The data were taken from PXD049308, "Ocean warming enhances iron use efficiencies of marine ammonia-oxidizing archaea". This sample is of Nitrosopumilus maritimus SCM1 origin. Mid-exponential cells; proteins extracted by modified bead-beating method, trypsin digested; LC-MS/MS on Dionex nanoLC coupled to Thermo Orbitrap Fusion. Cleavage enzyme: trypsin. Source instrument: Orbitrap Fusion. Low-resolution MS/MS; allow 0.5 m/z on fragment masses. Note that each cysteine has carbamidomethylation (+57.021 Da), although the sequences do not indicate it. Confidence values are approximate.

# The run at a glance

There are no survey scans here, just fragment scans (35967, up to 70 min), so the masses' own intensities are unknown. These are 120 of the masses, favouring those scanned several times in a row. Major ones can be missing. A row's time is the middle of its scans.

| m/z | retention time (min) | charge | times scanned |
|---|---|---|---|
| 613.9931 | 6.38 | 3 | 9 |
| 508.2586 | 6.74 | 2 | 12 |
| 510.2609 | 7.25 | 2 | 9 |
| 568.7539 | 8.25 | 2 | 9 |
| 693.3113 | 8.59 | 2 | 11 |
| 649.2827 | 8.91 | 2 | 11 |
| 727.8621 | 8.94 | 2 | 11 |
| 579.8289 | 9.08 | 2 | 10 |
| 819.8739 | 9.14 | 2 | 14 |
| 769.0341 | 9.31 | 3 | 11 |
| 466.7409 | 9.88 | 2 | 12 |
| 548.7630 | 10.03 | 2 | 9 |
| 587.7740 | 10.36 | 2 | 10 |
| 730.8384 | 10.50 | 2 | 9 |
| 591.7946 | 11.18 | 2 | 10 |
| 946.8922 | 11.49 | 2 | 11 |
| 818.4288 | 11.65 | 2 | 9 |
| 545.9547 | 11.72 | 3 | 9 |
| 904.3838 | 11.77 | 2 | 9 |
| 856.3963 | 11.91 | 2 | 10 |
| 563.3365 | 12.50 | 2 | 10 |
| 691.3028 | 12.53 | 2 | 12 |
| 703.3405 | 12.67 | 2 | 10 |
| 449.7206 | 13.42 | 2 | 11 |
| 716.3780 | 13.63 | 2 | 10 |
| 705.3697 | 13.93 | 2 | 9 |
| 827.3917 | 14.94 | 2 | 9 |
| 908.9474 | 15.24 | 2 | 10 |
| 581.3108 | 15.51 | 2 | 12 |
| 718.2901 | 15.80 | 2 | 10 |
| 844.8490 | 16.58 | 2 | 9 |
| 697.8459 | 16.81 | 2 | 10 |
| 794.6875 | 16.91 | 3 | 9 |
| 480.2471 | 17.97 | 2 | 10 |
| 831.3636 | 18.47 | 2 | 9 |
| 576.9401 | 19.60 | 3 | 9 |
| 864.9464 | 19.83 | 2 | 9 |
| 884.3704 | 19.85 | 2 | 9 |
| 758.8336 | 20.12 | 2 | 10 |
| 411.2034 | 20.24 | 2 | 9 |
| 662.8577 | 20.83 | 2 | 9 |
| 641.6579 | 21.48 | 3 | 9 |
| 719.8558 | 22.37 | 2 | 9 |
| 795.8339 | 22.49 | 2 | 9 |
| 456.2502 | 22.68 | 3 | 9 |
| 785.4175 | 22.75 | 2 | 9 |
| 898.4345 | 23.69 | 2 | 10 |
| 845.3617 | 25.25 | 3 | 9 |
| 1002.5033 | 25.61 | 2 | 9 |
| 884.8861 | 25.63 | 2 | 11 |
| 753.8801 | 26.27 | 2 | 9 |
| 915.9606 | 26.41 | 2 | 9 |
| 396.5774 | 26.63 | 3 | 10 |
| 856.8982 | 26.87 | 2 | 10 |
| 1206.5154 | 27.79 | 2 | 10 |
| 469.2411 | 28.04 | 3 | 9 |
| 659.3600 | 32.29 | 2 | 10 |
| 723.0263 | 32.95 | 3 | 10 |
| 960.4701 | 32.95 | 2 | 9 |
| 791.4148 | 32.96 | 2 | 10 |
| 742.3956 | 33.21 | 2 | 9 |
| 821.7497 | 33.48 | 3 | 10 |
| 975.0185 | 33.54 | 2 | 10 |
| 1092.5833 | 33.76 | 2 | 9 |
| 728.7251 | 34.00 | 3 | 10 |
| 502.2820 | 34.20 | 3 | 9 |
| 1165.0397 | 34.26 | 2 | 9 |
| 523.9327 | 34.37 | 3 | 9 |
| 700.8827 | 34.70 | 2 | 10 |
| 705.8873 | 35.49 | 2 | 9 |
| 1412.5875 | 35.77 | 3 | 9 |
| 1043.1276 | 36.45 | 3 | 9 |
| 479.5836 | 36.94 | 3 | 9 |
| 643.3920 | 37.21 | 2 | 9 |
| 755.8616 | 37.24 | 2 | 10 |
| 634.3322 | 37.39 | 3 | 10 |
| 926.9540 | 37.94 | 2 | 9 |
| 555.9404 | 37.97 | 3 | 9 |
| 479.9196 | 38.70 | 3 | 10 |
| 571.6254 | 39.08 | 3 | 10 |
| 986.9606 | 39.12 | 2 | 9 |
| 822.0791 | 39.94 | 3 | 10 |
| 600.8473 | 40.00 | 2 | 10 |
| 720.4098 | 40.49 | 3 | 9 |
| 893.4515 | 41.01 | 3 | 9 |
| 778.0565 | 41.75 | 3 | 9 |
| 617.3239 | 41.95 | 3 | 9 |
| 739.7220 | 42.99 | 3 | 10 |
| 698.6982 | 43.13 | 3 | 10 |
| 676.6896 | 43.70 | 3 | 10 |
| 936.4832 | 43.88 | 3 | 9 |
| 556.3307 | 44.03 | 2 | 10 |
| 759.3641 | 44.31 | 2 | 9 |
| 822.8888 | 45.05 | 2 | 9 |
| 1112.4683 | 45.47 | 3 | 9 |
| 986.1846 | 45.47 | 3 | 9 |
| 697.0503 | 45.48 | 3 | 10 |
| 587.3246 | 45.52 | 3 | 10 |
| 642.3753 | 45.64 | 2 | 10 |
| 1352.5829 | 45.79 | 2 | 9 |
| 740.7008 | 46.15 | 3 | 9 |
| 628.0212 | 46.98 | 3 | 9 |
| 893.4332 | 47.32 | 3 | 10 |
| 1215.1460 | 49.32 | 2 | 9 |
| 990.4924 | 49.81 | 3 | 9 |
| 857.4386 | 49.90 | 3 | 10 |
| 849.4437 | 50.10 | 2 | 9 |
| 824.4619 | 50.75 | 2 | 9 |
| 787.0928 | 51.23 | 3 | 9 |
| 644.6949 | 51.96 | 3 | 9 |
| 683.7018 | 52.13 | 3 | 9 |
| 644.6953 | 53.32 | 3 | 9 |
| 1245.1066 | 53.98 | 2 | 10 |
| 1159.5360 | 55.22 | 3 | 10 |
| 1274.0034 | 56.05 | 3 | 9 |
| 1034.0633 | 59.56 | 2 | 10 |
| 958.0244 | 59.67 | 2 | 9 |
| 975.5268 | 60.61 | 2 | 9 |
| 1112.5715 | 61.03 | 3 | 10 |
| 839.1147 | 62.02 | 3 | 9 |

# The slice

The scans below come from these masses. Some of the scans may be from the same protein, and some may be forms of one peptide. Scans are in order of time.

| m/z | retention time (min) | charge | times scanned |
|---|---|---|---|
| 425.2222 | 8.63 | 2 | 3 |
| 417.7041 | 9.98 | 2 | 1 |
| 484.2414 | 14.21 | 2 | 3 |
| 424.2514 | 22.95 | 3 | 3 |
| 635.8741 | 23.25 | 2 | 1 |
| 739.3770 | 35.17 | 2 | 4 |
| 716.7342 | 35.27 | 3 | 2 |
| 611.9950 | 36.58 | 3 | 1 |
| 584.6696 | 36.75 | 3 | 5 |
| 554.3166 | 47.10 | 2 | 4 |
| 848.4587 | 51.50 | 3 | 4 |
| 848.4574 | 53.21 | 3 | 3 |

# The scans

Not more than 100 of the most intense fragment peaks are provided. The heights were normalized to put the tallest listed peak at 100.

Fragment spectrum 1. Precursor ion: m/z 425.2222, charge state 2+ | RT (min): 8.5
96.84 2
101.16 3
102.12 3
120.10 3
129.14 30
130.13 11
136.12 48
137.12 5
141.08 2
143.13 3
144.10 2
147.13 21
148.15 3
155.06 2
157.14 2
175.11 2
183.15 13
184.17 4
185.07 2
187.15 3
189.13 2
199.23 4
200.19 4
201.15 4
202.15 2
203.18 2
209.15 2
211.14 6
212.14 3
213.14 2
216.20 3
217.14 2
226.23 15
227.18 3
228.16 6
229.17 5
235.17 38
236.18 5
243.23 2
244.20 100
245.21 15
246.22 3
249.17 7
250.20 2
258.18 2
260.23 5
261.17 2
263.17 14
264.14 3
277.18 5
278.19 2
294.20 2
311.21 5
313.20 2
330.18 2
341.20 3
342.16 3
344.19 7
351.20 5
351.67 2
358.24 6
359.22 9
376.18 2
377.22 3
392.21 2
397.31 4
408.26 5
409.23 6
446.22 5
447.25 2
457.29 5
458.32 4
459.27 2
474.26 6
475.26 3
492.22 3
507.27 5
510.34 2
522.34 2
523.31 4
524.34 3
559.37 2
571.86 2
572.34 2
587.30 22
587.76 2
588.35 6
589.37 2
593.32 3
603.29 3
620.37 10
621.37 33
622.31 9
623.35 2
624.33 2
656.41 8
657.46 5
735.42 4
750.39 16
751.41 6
Likeliest peptide: VYLDDPK
Reliability: 0.99
Protein: ATP phosphoribosyltransferase (Nmar_1559, A9A5X7)
Ion assignments:
- y2, 244.20
- immonium Y, 136.12
- a2, 235.17
- y1-H2O, 129.14
- y5, 587.30
- y1, 147.13
- y6, 750.39
- y2-H2O, 226.23
- b2, 263.17
- y3, 359.22
- b3-H2O, 358.24
- y6 iso1, 751.41
- y4, 474.26
- y3-H2O, 341.20

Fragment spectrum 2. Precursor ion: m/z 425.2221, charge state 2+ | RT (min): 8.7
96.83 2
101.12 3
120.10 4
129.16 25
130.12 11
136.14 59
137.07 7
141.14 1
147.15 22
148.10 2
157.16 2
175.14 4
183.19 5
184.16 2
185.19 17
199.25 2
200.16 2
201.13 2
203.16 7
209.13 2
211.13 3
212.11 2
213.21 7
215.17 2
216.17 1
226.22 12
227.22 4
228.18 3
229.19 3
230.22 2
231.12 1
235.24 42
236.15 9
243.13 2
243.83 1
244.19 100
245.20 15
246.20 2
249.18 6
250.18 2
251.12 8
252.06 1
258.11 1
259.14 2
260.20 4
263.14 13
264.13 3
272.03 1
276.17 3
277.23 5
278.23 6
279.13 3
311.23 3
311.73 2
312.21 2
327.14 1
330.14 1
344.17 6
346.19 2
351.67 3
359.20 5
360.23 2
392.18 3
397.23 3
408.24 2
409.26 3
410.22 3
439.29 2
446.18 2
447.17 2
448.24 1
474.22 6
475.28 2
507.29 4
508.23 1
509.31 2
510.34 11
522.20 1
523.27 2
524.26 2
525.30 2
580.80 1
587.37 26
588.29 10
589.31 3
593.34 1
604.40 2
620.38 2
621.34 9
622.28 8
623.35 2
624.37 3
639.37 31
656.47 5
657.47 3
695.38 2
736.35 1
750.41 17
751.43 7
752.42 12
Same precursor as scan 1 and at about the same time. Shared peaks include scan 1's b2, y1, y2, y3, y4, y5 and y6.
Likeliest peptide: VYLDDPK
Reliability: 0.99
Protein: ATP phosphoribosyltransferase (Nmar_1559, A9A5X7)
Ion assignments:
- y2, 244.19
- immonium Y, 136.14
- a2, 235.24
- y5, 587.37
- y1-H2O, 129.16
- y1, 147.15
- y6, 750.41
- b2, 263.14
- y2-H2O, 226.22
- y6 iso1, 751.43
- y4, 474.22
- y3, 359.20
- y4 iso1, 475.28

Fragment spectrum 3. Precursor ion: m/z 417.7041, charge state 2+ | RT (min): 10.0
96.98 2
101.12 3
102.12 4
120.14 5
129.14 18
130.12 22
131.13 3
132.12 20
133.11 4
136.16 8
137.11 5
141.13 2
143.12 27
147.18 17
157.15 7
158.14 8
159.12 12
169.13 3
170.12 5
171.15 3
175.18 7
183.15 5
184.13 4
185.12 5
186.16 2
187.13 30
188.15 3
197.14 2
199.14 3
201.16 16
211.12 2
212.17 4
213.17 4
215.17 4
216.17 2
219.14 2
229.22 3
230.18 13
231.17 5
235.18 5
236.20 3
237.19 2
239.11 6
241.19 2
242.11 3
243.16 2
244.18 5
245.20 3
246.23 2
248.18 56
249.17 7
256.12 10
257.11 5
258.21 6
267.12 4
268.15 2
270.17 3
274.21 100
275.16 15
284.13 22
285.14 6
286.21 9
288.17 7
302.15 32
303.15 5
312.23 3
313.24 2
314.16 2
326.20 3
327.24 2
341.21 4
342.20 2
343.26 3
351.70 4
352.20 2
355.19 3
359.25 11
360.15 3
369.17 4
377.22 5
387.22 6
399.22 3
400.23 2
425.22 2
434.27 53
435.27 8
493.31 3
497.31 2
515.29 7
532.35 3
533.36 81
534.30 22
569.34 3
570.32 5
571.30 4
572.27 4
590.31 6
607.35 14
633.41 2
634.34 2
Likeliest peptide: DWVGETK
Reliability: 0.99
Protein: ATP phosphoribosyltransferase (Nmar_1559, A9A5X7)
Ion assignments:
- a2, 274.21
- y5, 533.36
- y2, 248.18
- y4, 434.27
- b2, 302.15
- b2-H2O, 284.13
- y1-NH3, 130.12
- y5 iso1, 534.30
- y1-H2O, 129.14
- y1, 147.18
- y2-H2O, 230.18
- immonium W, 159.12
- y3-H2O, 359.25
- y4 iso1, 435.27
- y5-H2O, 515.29
- y3, 377.22
- y3-H2O iso1, 360.15

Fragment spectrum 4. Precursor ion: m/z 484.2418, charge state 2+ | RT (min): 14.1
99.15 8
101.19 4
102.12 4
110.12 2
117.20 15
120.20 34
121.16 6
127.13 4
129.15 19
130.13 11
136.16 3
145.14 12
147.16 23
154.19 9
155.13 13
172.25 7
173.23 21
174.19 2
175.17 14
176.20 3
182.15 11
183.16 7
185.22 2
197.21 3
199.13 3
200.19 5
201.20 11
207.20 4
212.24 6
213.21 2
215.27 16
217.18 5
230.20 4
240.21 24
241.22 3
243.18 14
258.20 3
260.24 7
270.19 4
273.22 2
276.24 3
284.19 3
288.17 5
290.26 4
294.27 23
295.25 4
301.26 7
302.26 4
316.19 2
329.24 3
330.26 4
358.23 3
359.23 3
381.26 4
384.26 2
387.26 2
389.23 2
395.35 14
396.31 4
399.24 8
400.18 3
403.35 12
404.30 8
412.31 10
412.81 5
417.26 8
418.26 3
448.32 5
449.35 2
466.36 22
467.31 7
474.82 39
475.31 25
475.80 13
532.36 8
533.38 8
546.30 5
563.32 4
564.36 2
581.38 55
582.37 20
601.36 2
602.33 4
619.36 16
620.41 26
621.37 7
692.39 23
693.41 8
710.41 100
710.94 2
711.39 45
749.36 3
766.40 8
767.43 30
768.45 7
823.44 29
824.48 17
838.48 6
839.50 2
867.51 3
Likeliest peptide: GSLEDATFK
Reliability: 0.99
Protein: ATP phosphoribosyltransferase (Nmar_1559, A9A5X7)
Ion assignments:
- y6, 710.41
- y5, 581.38
- precursor-H2O²⁺, 474.82
- immonium F, 120.20
- y7, 823.44
- b3-H2O, 240.21
- y1, 147.16
- y2, 294.27
- y6-H2O, 692.39
- y4, 466.36
- y5 iso1, 582.37
- y1-H2O, 129.15
- y7 iso1, 824.48
- a2, 117.20
- y3, 395.35
- b2, 145.14
- y7²⁺, 412.31
- y4 iso1, 467.31
- y4-H2O, 448.32
- b2-H2O, 127.13
- y3 iso1, 396.31
- a3, 230.20
- y5-H2O, 563.32
- b3, 258.20
- y2-H2O, 276.24
- b4, 387.26

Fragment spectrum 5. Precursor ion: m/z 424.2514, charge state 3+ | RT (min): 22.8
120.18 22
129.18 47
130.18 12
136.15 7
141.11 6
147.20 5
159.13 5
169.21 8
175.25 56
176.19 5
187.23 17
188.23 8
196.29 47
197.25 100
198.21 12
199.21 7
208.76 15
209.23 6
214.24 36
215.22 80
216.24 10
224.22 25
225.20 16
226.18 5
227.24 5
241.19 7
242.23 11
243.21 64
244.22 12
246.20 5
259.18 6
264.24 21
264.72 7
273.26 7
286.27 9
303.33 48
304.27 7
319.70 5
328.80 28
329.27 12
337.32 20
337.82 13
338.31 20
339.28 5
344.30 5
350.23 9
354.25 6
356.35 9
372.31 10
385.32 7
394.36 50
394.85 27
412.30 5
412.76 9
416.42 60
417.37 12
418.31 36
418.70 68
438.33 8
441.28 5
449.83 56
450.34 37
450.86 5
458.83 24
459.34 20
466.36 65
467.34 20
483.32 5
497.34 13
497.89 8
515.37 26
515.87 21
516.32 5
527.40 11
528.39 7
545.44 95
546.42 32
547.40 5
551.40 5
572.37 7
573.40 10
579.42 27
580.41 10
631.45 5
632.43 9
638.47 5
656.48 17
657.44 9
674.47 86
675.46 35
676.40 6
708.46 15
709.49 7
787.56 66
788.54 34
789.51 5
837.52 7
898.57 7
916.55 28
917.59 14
Likeliest peptide: QILELEEIKR
Reliability: 0.99
Protein: ATP phosphoribosyltransferase (Nmar_1559, A9A5X7)
Ion assignments:
- y4, 545.44
- y5, 674.47
- precursor-H2O³⁺, 418.70
- y6, 787.56
- b4-H2O, 466.36
- y3, 416.42
- y1, 175.25
- y6²⁺, 394.36
- y2, 303.33
- a2, 214.24
- y5 iso1, 675.46
- y6 iso1, 788.54
- y4 iso1, 546.42
- y7, 916.55
- b5-H2O, 579.42
- y8²⁺, 515.37
- b2-H2O, 224.22
- y7²⁺, 458.83
- b3-H2O, 337.32
- y5-H2O, 656.48
- y3²⁺, 208.76
- b6-H2O, 708.46
- y7 iso1, 917.59
- y5²⁺, 337.82
- y3 iso1, 417.37
- y4-H2O, 527.40
- b2, 242.23
- b5-H2O iso1, 580.41
- y2-NH3, 286.27
- y5-H2O iso1, 657.44
- b7-H2O, 837.52
- y7-H2O, 898.57
- y4²⁺, 273.26

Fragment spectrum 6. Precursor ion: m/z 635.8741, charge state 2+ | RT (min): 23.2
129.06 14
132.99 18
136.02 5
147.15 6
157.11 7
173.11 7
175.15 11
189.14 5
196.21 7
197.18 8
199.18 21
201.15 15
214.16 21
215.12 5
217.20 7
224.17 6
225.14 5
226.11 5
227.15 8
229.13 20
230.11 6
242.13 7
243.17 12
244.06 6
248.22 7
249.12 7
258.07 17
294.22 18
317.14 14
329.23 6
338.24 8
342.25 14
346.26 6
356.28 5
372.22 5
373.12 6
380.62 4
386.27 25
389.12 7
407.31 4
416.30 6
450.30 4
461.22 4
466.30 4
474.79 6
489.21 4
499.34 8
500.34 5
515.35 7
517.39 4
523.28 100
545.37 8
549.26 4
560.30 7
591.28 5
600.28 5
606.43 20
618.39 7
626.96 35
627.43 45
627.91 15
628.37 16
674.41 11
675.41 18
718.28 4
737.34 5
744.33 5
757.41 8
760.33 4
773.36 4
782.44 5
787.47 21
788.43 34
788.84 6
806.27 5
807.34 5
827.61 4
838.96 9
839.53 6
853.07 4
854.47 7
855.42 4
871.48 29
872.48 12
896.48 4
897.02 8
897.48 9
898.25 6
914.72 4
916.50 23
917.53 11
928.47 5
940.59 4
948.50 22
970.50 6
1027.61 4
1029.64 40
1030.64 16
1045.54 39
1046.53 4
Same neutral mass as scan 5, in a different charge state and at about the same time. The peaks in common include scan 5's b2, y1, y3, y4, y5, y6 and y7.
Likeliest peptide: QILELEEIKR
Reliability: 0.99
Protein: ATP phosphoribosyltransferase (Nmar_1559, A9A5X7)
Ion assignments:
- y8, 1029.64
- precursor-H2O²⁺, 626.96
- y7, 916.50
- a2, 214.16
- y6, 787.47
- y8 iso1, 1030.64
- y5, 674.41
- y7 iso1, 917.53
- y1, 175.15
- y4, 545.37
- b3-NH3, 338.24
- b2, 242.13
- y1-H2O, 157.11
- b2-H2O, 224.17
- y3, 416.30
- b4-H2O, 466.30

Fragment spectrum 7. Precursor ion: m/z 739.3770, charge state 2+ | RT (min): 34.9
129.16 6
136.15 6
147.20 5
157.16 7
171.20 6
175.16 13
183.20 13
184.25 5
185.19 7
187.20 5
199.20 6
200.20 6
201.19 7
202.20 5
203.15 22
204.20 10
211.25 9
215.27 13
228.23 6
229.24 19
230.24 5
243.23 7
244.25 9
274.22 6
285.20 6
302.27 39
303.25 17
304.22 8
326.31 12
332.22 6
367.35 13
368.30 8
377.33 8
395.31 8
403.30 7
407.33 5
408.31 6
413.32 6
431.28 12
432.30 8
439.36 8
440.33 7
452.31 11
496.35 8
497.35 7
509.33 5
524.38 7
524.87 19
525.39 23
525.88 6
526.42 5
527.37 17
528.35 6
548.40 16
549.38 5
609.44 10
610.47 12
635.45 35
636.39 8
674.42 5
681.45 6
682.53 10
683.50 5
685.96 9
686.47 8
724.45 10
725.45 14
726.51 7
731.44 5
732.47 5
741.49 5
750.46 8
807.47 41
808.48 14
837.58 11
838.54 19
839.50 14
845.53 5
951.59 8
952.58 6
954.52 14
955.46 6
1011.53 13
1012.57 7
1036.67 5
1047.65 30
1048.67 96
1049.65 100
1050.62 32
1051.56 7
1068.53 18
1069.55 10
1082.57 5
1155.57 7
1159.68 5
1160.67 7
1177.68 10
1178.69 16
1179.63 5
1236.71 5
Likeliest peptide: SDVEPILDLEYGK
Reliability: 0.90
Protein: ATP phosphoribosyltransferase (Nmar_1559, A9A5X7)
Ion assignments:
- b3, 302.27
- y9, 1047.65
- b2, 203.15
- y3, 367.35
- a2, 175.16
- b4, 431.28
- y7, 837.58
- y6, 724.45
- y5, 609.44
- y4, 496.35
- a4, 403.30
- y9²⁺, 524.38
- b2-H2O, 185.19
- immonium Y, 136.15
- y1-H2O, 129.16
- b4-H2O, 413.32
- a3, 274.22
- y10-NH3, 1159.68
- y1, 147.20
- y2-NH3, 187.20

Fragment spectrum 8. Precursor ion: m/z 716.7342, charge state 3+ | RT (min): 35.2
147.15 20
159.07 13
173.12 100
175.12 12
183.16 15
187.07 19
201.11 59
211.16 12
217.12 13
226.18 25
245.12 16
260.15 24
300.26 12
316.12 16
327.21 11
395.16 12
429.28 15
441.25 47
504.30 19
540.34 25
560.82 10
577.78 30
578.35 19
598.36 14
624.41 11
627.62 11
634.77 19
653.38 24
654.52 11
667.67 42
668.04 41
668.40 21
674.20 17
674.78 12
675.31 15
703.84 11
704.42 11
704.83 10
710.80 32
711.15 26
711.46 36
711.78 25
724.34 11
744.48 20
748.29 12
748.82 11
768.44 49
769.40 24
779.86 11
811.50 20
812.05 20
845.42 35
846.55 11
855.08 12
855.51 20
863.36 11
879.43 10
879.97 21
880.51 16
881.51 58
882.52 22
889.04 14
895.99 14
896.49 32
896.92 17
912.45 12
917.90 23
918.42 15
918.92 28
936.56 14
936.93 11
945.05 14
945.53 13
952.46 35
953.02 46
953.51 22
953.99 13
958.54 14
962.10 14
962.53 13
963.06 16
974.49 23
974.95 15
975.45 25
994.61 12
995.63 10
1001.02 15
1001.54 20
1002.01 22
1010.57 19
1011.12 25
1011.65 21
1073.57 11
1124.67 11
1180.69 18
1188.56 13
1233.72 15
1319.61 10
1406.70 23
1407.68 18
Likeliest peptide: KPTISPLSEAGWHGVNTIIK
Reliability: 0.99
Protein: ATP phosphoribosyltransferase (Nmar_1559, A9A5X7)
Ion assignments:
- y8, 881.51
- y8²⁺, 441.25
- y18-H2O²⁺, 953.02
- precursor-H2O³⁺, 710.80
- b2, 226.18
- y2, 260.15
- y8 iso1, 882.52
- y7, 744.48
- y15²⁺, 811.50
- y1, 147.15
- b19²⁺ or y19-H2O²⁺, 1001.54
- y19²⁺, 1010.57
- b18²⁺, 945.05
- y18²⁺, 962.10
- y11²⁺, 598.36
- immonium W, 159.07
- y16²⁺, 855.08
- b6, 624.41
- b3, 327.21
- y10, 1124.67

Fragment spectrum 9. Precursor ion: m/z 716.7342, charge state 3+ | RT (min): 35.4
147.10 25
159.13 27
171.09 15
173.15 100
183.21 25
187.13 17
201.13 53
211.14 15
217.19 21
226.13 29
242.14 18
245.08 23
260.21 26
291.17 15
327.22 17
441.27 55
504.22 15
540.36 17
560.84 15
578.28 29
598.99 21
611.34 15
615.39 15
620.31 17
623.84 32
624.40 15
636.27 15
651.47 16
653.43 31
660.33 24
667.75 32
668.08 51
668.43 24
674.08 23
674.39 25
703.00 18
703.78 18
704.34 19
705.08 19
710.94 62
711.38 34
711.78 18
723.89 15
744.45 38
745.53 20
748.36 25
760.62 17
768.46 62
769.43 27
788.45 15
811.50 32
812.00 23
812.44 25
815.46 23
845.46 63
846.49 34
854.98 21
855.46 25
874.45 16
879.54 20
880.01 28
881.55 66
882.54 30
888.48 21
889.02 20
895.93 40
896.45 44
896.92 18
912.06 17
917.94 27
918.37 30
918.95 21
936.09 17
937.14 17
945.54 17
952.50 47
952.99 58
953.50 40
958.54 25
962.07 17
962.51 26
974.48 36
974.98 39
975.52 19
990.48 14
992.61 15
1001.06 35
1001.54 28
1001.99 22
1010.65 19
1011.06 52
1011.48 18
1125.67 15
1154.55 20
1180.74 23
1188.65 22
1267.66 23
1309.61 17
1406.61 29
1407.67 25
Same precursor as scan 8 and at about the same time. The peaks in common include that scan's y2, y7, y8, y8²⁺, y15²⁺, y16²⁺, y18²⁺ and y19²⁺.
Likeliest peptide: KPTISPLSEAGWHGVNTIIK
Reliability: 0.99
Protein: ATP phosphoribosyltransferase (Nmar_1559, A9A5X7)
Ion assignments:
- y8, 881.55
- precursor-H2O³⁺, 710.94
- y8²⁺, 441.27
- y7, 744.45
- y15²⁺, 811.50
- y8 iso1, 882.54
- b2, 226.13
- b19²⁺ or y19-H2O²⁺, 1001.54
- immonium W, 159.13
- y18²⁺, 962.51
- y2, 260.21
- y1, 147.10
- b12, 1267.66
- b17²⁺, 888.48
- y16²⁺, 854.98
- y7 iso1, 745.53
- y19²⁺, 1010.65
- b13²⁺, 703.00
- y2-H2O, 242.14
- b3, 327.22
- b18-H2O²⁺, 936.09
- b6, 624.40

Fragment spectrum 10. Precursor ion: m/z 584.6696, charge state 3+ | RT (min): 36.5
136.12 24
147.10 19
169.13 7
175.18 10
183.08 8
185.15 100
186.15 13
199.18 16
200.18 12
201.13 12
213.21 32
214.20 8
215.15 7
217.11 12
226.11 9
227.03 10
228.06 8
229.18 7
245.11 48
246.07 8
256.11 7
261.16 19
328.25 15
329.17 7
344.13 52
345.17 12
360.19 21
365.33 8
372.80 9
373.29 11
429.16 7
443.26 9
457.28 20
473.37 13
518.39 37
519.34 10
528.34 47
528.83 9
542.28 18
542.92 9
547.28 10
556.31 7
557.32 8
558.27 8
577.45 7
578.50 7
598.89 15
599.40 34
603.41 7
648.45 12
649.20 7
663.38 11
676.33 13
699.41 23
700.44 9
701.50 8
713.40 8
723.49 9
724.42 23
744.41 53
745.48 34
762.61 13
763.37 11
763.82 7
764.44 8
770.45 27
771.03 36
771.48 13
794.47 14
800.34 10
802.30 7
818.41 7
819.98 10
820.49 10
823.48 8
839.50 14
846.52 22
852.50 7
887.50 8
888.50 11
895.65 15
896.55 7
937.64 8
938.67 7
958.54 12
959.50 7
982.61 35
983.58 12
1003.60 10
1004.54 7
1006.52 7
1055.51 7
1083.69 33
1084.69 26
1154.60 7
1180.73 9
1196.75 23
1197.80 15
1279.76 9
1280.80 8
Likeliest peptide: IVDEVLTSTAHLIVNK
Reliability: 0.99
Protein: ATP phosphoribosyltransferase (Nmar_1559, A9A5X7)
Ion assignments:
- a2, 185.15
- a5, 528.34
- y9, 982.61
- y10, 1083.69
- b2, 213.21
- b7 or y14²⁺, 770.45
- y10 iso1, 1084.69
- y11, 1196.75
- y3, 360.19
- b4, 457.28
- y2, 261.16
- y1, 147.10
- y10²⁺, 542.28
- y11²⁺, 598.89
- y11 iso1, 1197.80
- b3, 328.25
- y8, 895.65
- y7 or b15-H2O²⁺, 794.47
- b8-H2O, 839.50
- y4, 473.37
- y12²⁺, 648.45
- b9, 958.54
- y9 iso1, 983.58
- y15²⁺, 819.98
- y15³⁺, 547.28
- y6, 723.49
- b12, 1279.76
- b12 iso1, 1280.80
- y13²⁺, 713.40
- b9 iso1, 959.50
- b5, 556.31
- y8 iso1, 896.55

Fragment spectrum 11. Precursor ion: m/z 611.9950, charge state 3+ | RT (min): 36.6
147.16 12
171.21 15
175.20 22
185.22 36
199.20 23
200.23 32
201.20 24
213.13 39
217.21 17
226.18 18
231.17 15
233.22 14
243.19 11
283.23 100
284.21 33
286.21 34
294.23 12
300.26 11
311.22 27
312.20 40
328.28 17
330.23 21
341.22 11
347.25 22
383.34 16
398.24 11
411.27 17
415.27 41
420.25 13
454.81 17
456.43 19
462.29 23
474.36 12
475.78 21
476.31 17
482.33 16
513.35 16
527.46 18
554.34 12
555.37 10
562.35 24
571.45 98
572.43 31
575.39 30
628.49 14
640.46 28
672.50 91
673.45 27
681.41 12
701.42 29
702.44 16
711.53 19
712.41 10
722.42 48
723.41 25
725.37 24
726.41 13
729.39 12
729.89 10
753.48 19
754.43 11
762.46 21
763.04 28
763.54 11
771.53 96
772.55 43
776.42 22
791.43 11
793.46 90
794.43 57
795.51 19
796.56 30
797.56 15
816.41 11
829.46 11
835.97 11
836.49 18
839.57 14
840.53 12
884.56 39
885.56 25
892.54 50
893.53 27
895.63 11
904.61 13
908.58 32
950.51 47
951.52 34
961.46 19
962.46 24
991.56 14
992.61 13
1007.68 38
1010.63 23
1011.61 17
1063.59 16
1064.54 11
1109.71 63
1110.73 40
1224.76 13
Likeliest peptide: YFGNKDPQIVTPWLR
Reliability: 0.99
Protein: ATP phosphoribosyltransferase (Nmar_1559, A9A5X7)
Ion assignments:
- a2, 283.23
- y4, 571.45
- y6, 771.53
- y5, 672.50
- y9, 1109.71
- b8, 950.51
- y6 iso1, 772.55
- y9 iso1, 1110.73
- y7, 884.56
- b8 iso1, 951.52
- y4²⁺, 286.21
- y4 iso1, 572.43
- b2, 311.22
- y5 iso1, 673.45
- y7 iso1, 885.56
- b6, 725.37
- y1, 175.20
- y13²⁺, 762.46
- b8²⁺, 475.78
- y6-H2O or y13-H2O²⁺, 753.48
- b9, 1063.59
- b4, 482.33
- b6 iso1, 726.41
- y10, 1224.76
- y4-NH3, 554.34
- y3, 474.36
- b9 iso1, 1064.54
- y14²⁺, 835.97

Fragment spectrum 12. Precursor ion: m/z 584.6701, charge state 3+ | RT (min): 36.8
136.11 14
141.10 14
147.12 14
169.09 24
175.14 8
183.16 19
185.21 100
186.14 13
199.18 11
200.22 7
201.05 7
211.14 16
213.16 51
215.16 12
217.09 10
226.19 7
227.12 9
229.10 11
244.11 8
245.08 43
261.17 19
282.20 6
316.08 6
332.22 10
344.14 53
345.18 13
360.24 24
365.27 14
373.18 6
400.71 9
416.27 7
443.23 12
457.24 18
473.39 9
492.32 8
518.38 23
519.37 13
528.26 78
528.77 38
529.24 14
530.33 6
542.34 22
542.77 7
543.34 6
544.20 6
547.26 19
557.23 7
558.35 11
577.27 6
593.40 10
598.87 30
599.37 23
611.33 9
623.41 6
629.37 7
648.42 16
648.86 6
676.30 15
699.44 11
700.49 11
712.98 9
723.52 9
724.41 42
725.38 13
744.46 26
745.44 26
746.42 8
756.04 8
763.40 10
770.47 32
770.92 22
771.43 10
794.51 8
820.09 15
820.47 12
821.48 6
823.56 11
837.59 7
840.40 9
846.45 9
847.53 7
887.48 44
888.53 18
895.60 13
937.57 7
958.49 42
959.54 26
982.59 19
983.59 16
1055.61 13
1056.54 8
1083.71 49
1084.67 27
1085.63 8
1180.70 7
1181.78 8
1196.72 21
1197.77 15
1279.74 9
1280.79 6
Same precursor as scan 10 and at about the same time. Recurring here: that scan's y10, y10²⁺, y11, y11²⁺, y12²⁺, y13²⁺, y15²⁺ and y15³⁺.
Likeliest peptide: IVDEVLTSTAHLIVNK
Reliability: 0.99
Protein: ATP phosphoribosyltransferase (Nmar_1559, A9A5X7)
Ion assignments:
- a2, 185.21
- b2, 213.16
- y10, 1083.71
- b9, 958.49
- y11²⁺, 598.87
- y10 iso1, 1084.67
- b9 iso1, 959.54
- y3, 360.24
- y14²⁺, 770.92
- y10²⁺, 542.34
- y11, 1196.72
- y9, 982.59
- y15³⁺, 547.26
- y2, 261.17
- b4, 457.24
- y12²⁺, 648.42
- y11 iso1, 1197.77
- y15²⁺, 820.09
- y1, 147.12
- y8, 895.60
- y6, 723.52
- y13²⁺, 712.98
- b12, 1279.74
- y4, 473.39
- y2-NH3, 244.11
- y7, 794.51
- b12 iso1, 1280.79

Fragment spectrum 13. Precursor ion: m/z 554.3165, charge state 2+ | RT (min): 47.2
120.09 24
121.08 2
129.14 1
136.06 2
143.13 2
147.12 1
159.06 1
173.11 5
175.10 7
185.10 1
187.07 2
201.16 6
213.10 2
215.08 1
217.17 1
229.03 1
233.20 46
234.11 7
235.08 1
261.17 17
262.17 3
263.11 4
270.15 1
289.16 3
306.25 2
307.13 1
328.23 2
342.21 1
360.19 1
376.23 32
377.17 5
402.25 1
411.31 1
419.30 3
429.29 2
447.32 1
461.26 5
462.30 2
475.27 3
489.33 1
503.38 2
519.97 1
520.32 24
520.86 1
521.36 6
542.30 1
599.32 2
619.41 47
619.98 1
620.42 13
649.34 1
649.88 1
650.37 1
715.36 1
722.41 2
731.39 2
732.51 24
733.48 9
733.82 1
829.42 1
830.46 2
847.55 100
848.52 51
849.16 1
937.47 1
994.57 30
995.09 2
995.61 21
Likeliest peptide: IFDIVTLMR
Reliability: 0.99
Protein: ATP phosphoribosyltransferase (Nmar_1559, A9A5X7)
Ion assignments:
- y7, 847.55
- y7 iso1, 848.52
- y5, 619.41
- a2, 233.20
- b3, 376.23
- y8, 994.57
- immonium F, 120.09
- y6, 732.51
- y4, 520.32
- b2, 261.17
- y6 iso1, 733.48
- y1, 175.10
- b3 iso1, 377.17
- a4, 461.26
- y2-NH3, 289.16
- y3, 419.30
- y4-NH3, 503.38

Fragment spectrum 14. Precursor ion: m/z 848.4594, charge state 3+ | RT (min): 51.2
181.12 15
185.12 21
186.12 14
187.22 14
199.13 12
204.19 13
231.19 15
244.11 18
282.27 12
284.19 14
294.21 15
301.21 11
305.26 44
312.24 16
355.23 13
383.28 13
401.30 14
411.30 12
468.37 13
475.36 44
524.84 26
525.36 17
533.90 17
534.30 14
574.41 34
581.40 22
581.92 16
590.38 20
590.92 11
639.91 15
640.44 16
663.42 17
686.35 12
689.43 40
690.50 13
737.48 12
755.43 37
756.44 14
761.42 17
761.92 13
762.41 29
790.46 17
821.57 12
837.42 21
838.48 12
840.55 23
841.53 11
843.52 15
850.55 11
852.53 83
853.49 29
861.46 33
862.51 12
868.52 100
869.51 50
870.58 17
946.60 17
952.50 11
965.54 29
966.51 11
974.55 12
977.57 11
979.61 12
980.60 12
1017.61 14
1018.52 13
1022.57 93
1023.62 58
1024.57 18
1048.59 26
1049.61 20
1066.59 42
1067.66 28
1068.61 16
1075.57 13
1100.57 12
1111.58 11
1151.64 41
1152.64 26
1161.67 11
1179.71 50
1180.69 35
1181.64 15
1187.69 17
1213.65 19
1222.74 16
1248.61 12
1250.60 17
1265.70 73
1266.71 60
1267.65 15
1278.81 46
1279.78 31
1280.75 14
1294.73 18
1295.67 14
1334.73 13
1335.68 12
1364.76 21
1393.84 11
Likeliest peptide: MLRPQEIPTLVNEGLYDVGITGK
Reliability: 0.99
Protein: ATP phosphoribosyltransferase (Nmar_1559, A9A5X7)
Ion assignments:
- b7, 868.52
- y10, 1022.57
- y8, 852.53
- y12, 1265.70
- y12 iso1, 1266.71
- b7 iso1, 869.51
- b10, 1179.71
- b11, 1278.81
- y3, 305.26
- y5, 475.36
- b9, 1066.59
- y11, 1151.64
- y7, 689.43
- b6, 755.43
- b10 iso1, 1180.69
- y6, 574.41
- b11 iso1, 1279.78
- y8 iso1, 853.49
- y9 or b8, 965.54
- b9 iso1, 1067.66
- b9-H2O, 1048.59
- y11 iso1, 1152.64
- a7, 840.55
- y13, 1364.76
- b10²⁺, 590.38
- b13²⁺, 761.42
- b9²⁺, 533.90
- b11²⁺, 639.91
- b3, 401.30
- b6 iso1, 756.44
- y2, 204.19
- y7 iso1, 690.50
- b3-H2O, 383.28
- b7-H2O, 850.55
- b10-H2O or b21-H2O²⁺, 1161.67

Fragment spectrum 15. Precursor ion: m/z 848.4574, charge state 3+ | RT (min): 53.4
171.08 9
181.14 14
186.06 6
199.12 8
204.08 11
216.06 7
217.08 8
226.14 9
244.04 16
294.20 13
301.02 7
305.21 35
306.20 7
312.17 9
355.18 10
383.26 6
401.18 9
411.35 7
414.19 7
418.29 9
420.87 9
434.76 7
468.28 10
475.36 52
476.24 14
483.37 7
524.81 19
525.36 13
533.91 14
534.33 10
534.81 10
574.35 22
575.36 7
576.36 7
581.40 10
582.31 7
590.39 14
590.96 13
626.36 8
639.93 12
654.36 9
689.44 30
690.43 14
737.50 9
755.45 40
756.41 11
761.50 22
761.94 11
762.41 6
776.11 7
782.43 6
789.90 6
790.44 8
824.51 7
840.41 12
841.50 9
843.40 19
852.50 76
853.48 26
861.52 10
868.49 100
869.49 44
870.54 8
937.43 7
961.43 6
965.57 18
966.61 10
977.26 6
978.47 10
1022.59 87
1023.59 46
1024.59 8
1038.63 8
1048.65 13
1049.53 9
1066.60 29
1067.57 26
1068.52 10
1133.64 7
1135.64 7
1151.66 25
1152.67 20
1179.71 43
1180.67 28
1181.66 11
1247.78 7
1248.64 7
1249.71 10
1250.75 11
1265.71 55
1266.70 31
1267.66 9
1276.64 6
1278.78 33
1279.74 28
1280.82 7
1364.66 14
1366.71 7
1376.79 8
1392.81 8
Same precursor as scan 14, but 2 min later. Recurring here: that scan's y5, y6, y7, y8, y10, y11, y12 and y13.
Likeliest peptide: MLRPQEIPTLVNEGLYDVGITGK
Reliability: 0.99
Protein: ATP phosphoribosyltransferase (Nmar_1559, A9A5X7)
Ion assignments:
- b7, 868.49
- y10, 1022.59
- y8, 852.50
- y12, 1265.71
- y5, 475.36
- b7 iso1, 869.49
- b10, 1179.71
- b6, 755.45
- y3, 305.21
- b11, 1278.78
- y12 iso1, 1266.70
- y7, 689.44
- b9, 1066.60
- b11 iso1, 1279.74
- b10 iso1, 1180.67
- y8 iso1, 853.48
- y11, 1151.66
- y6, 574.35
- b13²⁺, 761.50
- y11 iso1, 1152.67
- y9 or b8, 965.57
- y7 iso1, 690.43
- y5 iso1, 476.24
- b10²⁺, 590.39
- b9²⁺, 533.91
- y13, 1364.66
- b9-H2O, 1048.65
- b11²⁺, 639.93
- y2, 204.08
- b6 iso1, 756.41
- b3, 401.18
- b9-H2O iso1, 1049.53
- b6-H2O, 737.50
- y4, 418.29
- b12, 1392.81
- b5, 626.36
- a9, 1038.63
- y6 iso1, 575.36
- y12-NH3, 1248.64
- y11-H2O, 1133.64
- b7²⁺, 434.76
- b3-H2O, 383.26

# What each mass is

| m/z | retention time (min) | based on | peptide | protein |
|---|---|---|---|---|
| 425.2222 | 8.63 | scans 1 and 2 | VYLDDPK | ATP phosphoribosyltransferase (A9A5X7) |
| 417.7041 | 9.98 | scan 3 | DWVGETK | ATP phosphoribosyltransferase (A9A5X7) |
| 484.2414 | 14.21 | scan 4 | GSLEDATFK | ATP phosphoribosyltransferase (A9A5X7) |
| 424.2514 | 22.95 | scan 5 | QILELEEIKR | ATP phosphoribosyltransferase (A9A5X7) |
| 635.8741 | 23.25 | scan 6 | QILELEEIKR | ATP phosphoribosyltransferase (A9A5X7) |
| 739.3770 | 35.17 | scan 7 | SDVEPILDLEYGK | ATP phosphoribosyltransferase (A9A5X7) |
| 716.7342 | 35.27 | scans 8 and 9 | KPTISPLSEAGWHGVNTIIK | ATP phosphoribosyltransferase (A9A5X7) |
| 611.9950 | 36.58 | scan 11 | YFGNKDPQIVTPWLR | ATP phosphoribosyltransferase (A9A5X7) |
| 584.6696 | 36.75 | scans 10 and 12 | IVDEVLTSTAHLIVNK | ATP phosphoribosyltransferase (A9A5X7) |
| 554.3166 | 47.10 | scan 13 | IFDIVTLMR | ATP phosphoribosyltransferase (A9A5X7) |
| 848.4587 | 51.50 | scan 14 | MLRPQEIPTLVNEGLYDVGITGK | ATP phosphoribosyltransferase (A9A5X7) |
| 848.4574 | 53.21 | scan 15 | MLRPQEIPTLVNEGLYDVGITGK | ATP phosphoribosyltransferase (A9A5X7) |

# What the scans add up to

- Scans 1, 2, 3, 4, 5, 6, 7, 8, 9, 10, 11, 12, 13, 14 and 15: 10 peptides of ATP phosphoribosyltransferase (Nmar_1559, A9A5X7). These scans cover residues 11-19, 37-43, 48-90, 143-157, 201-216, 228-236, 268-287 and 312-321 of its 325 residues.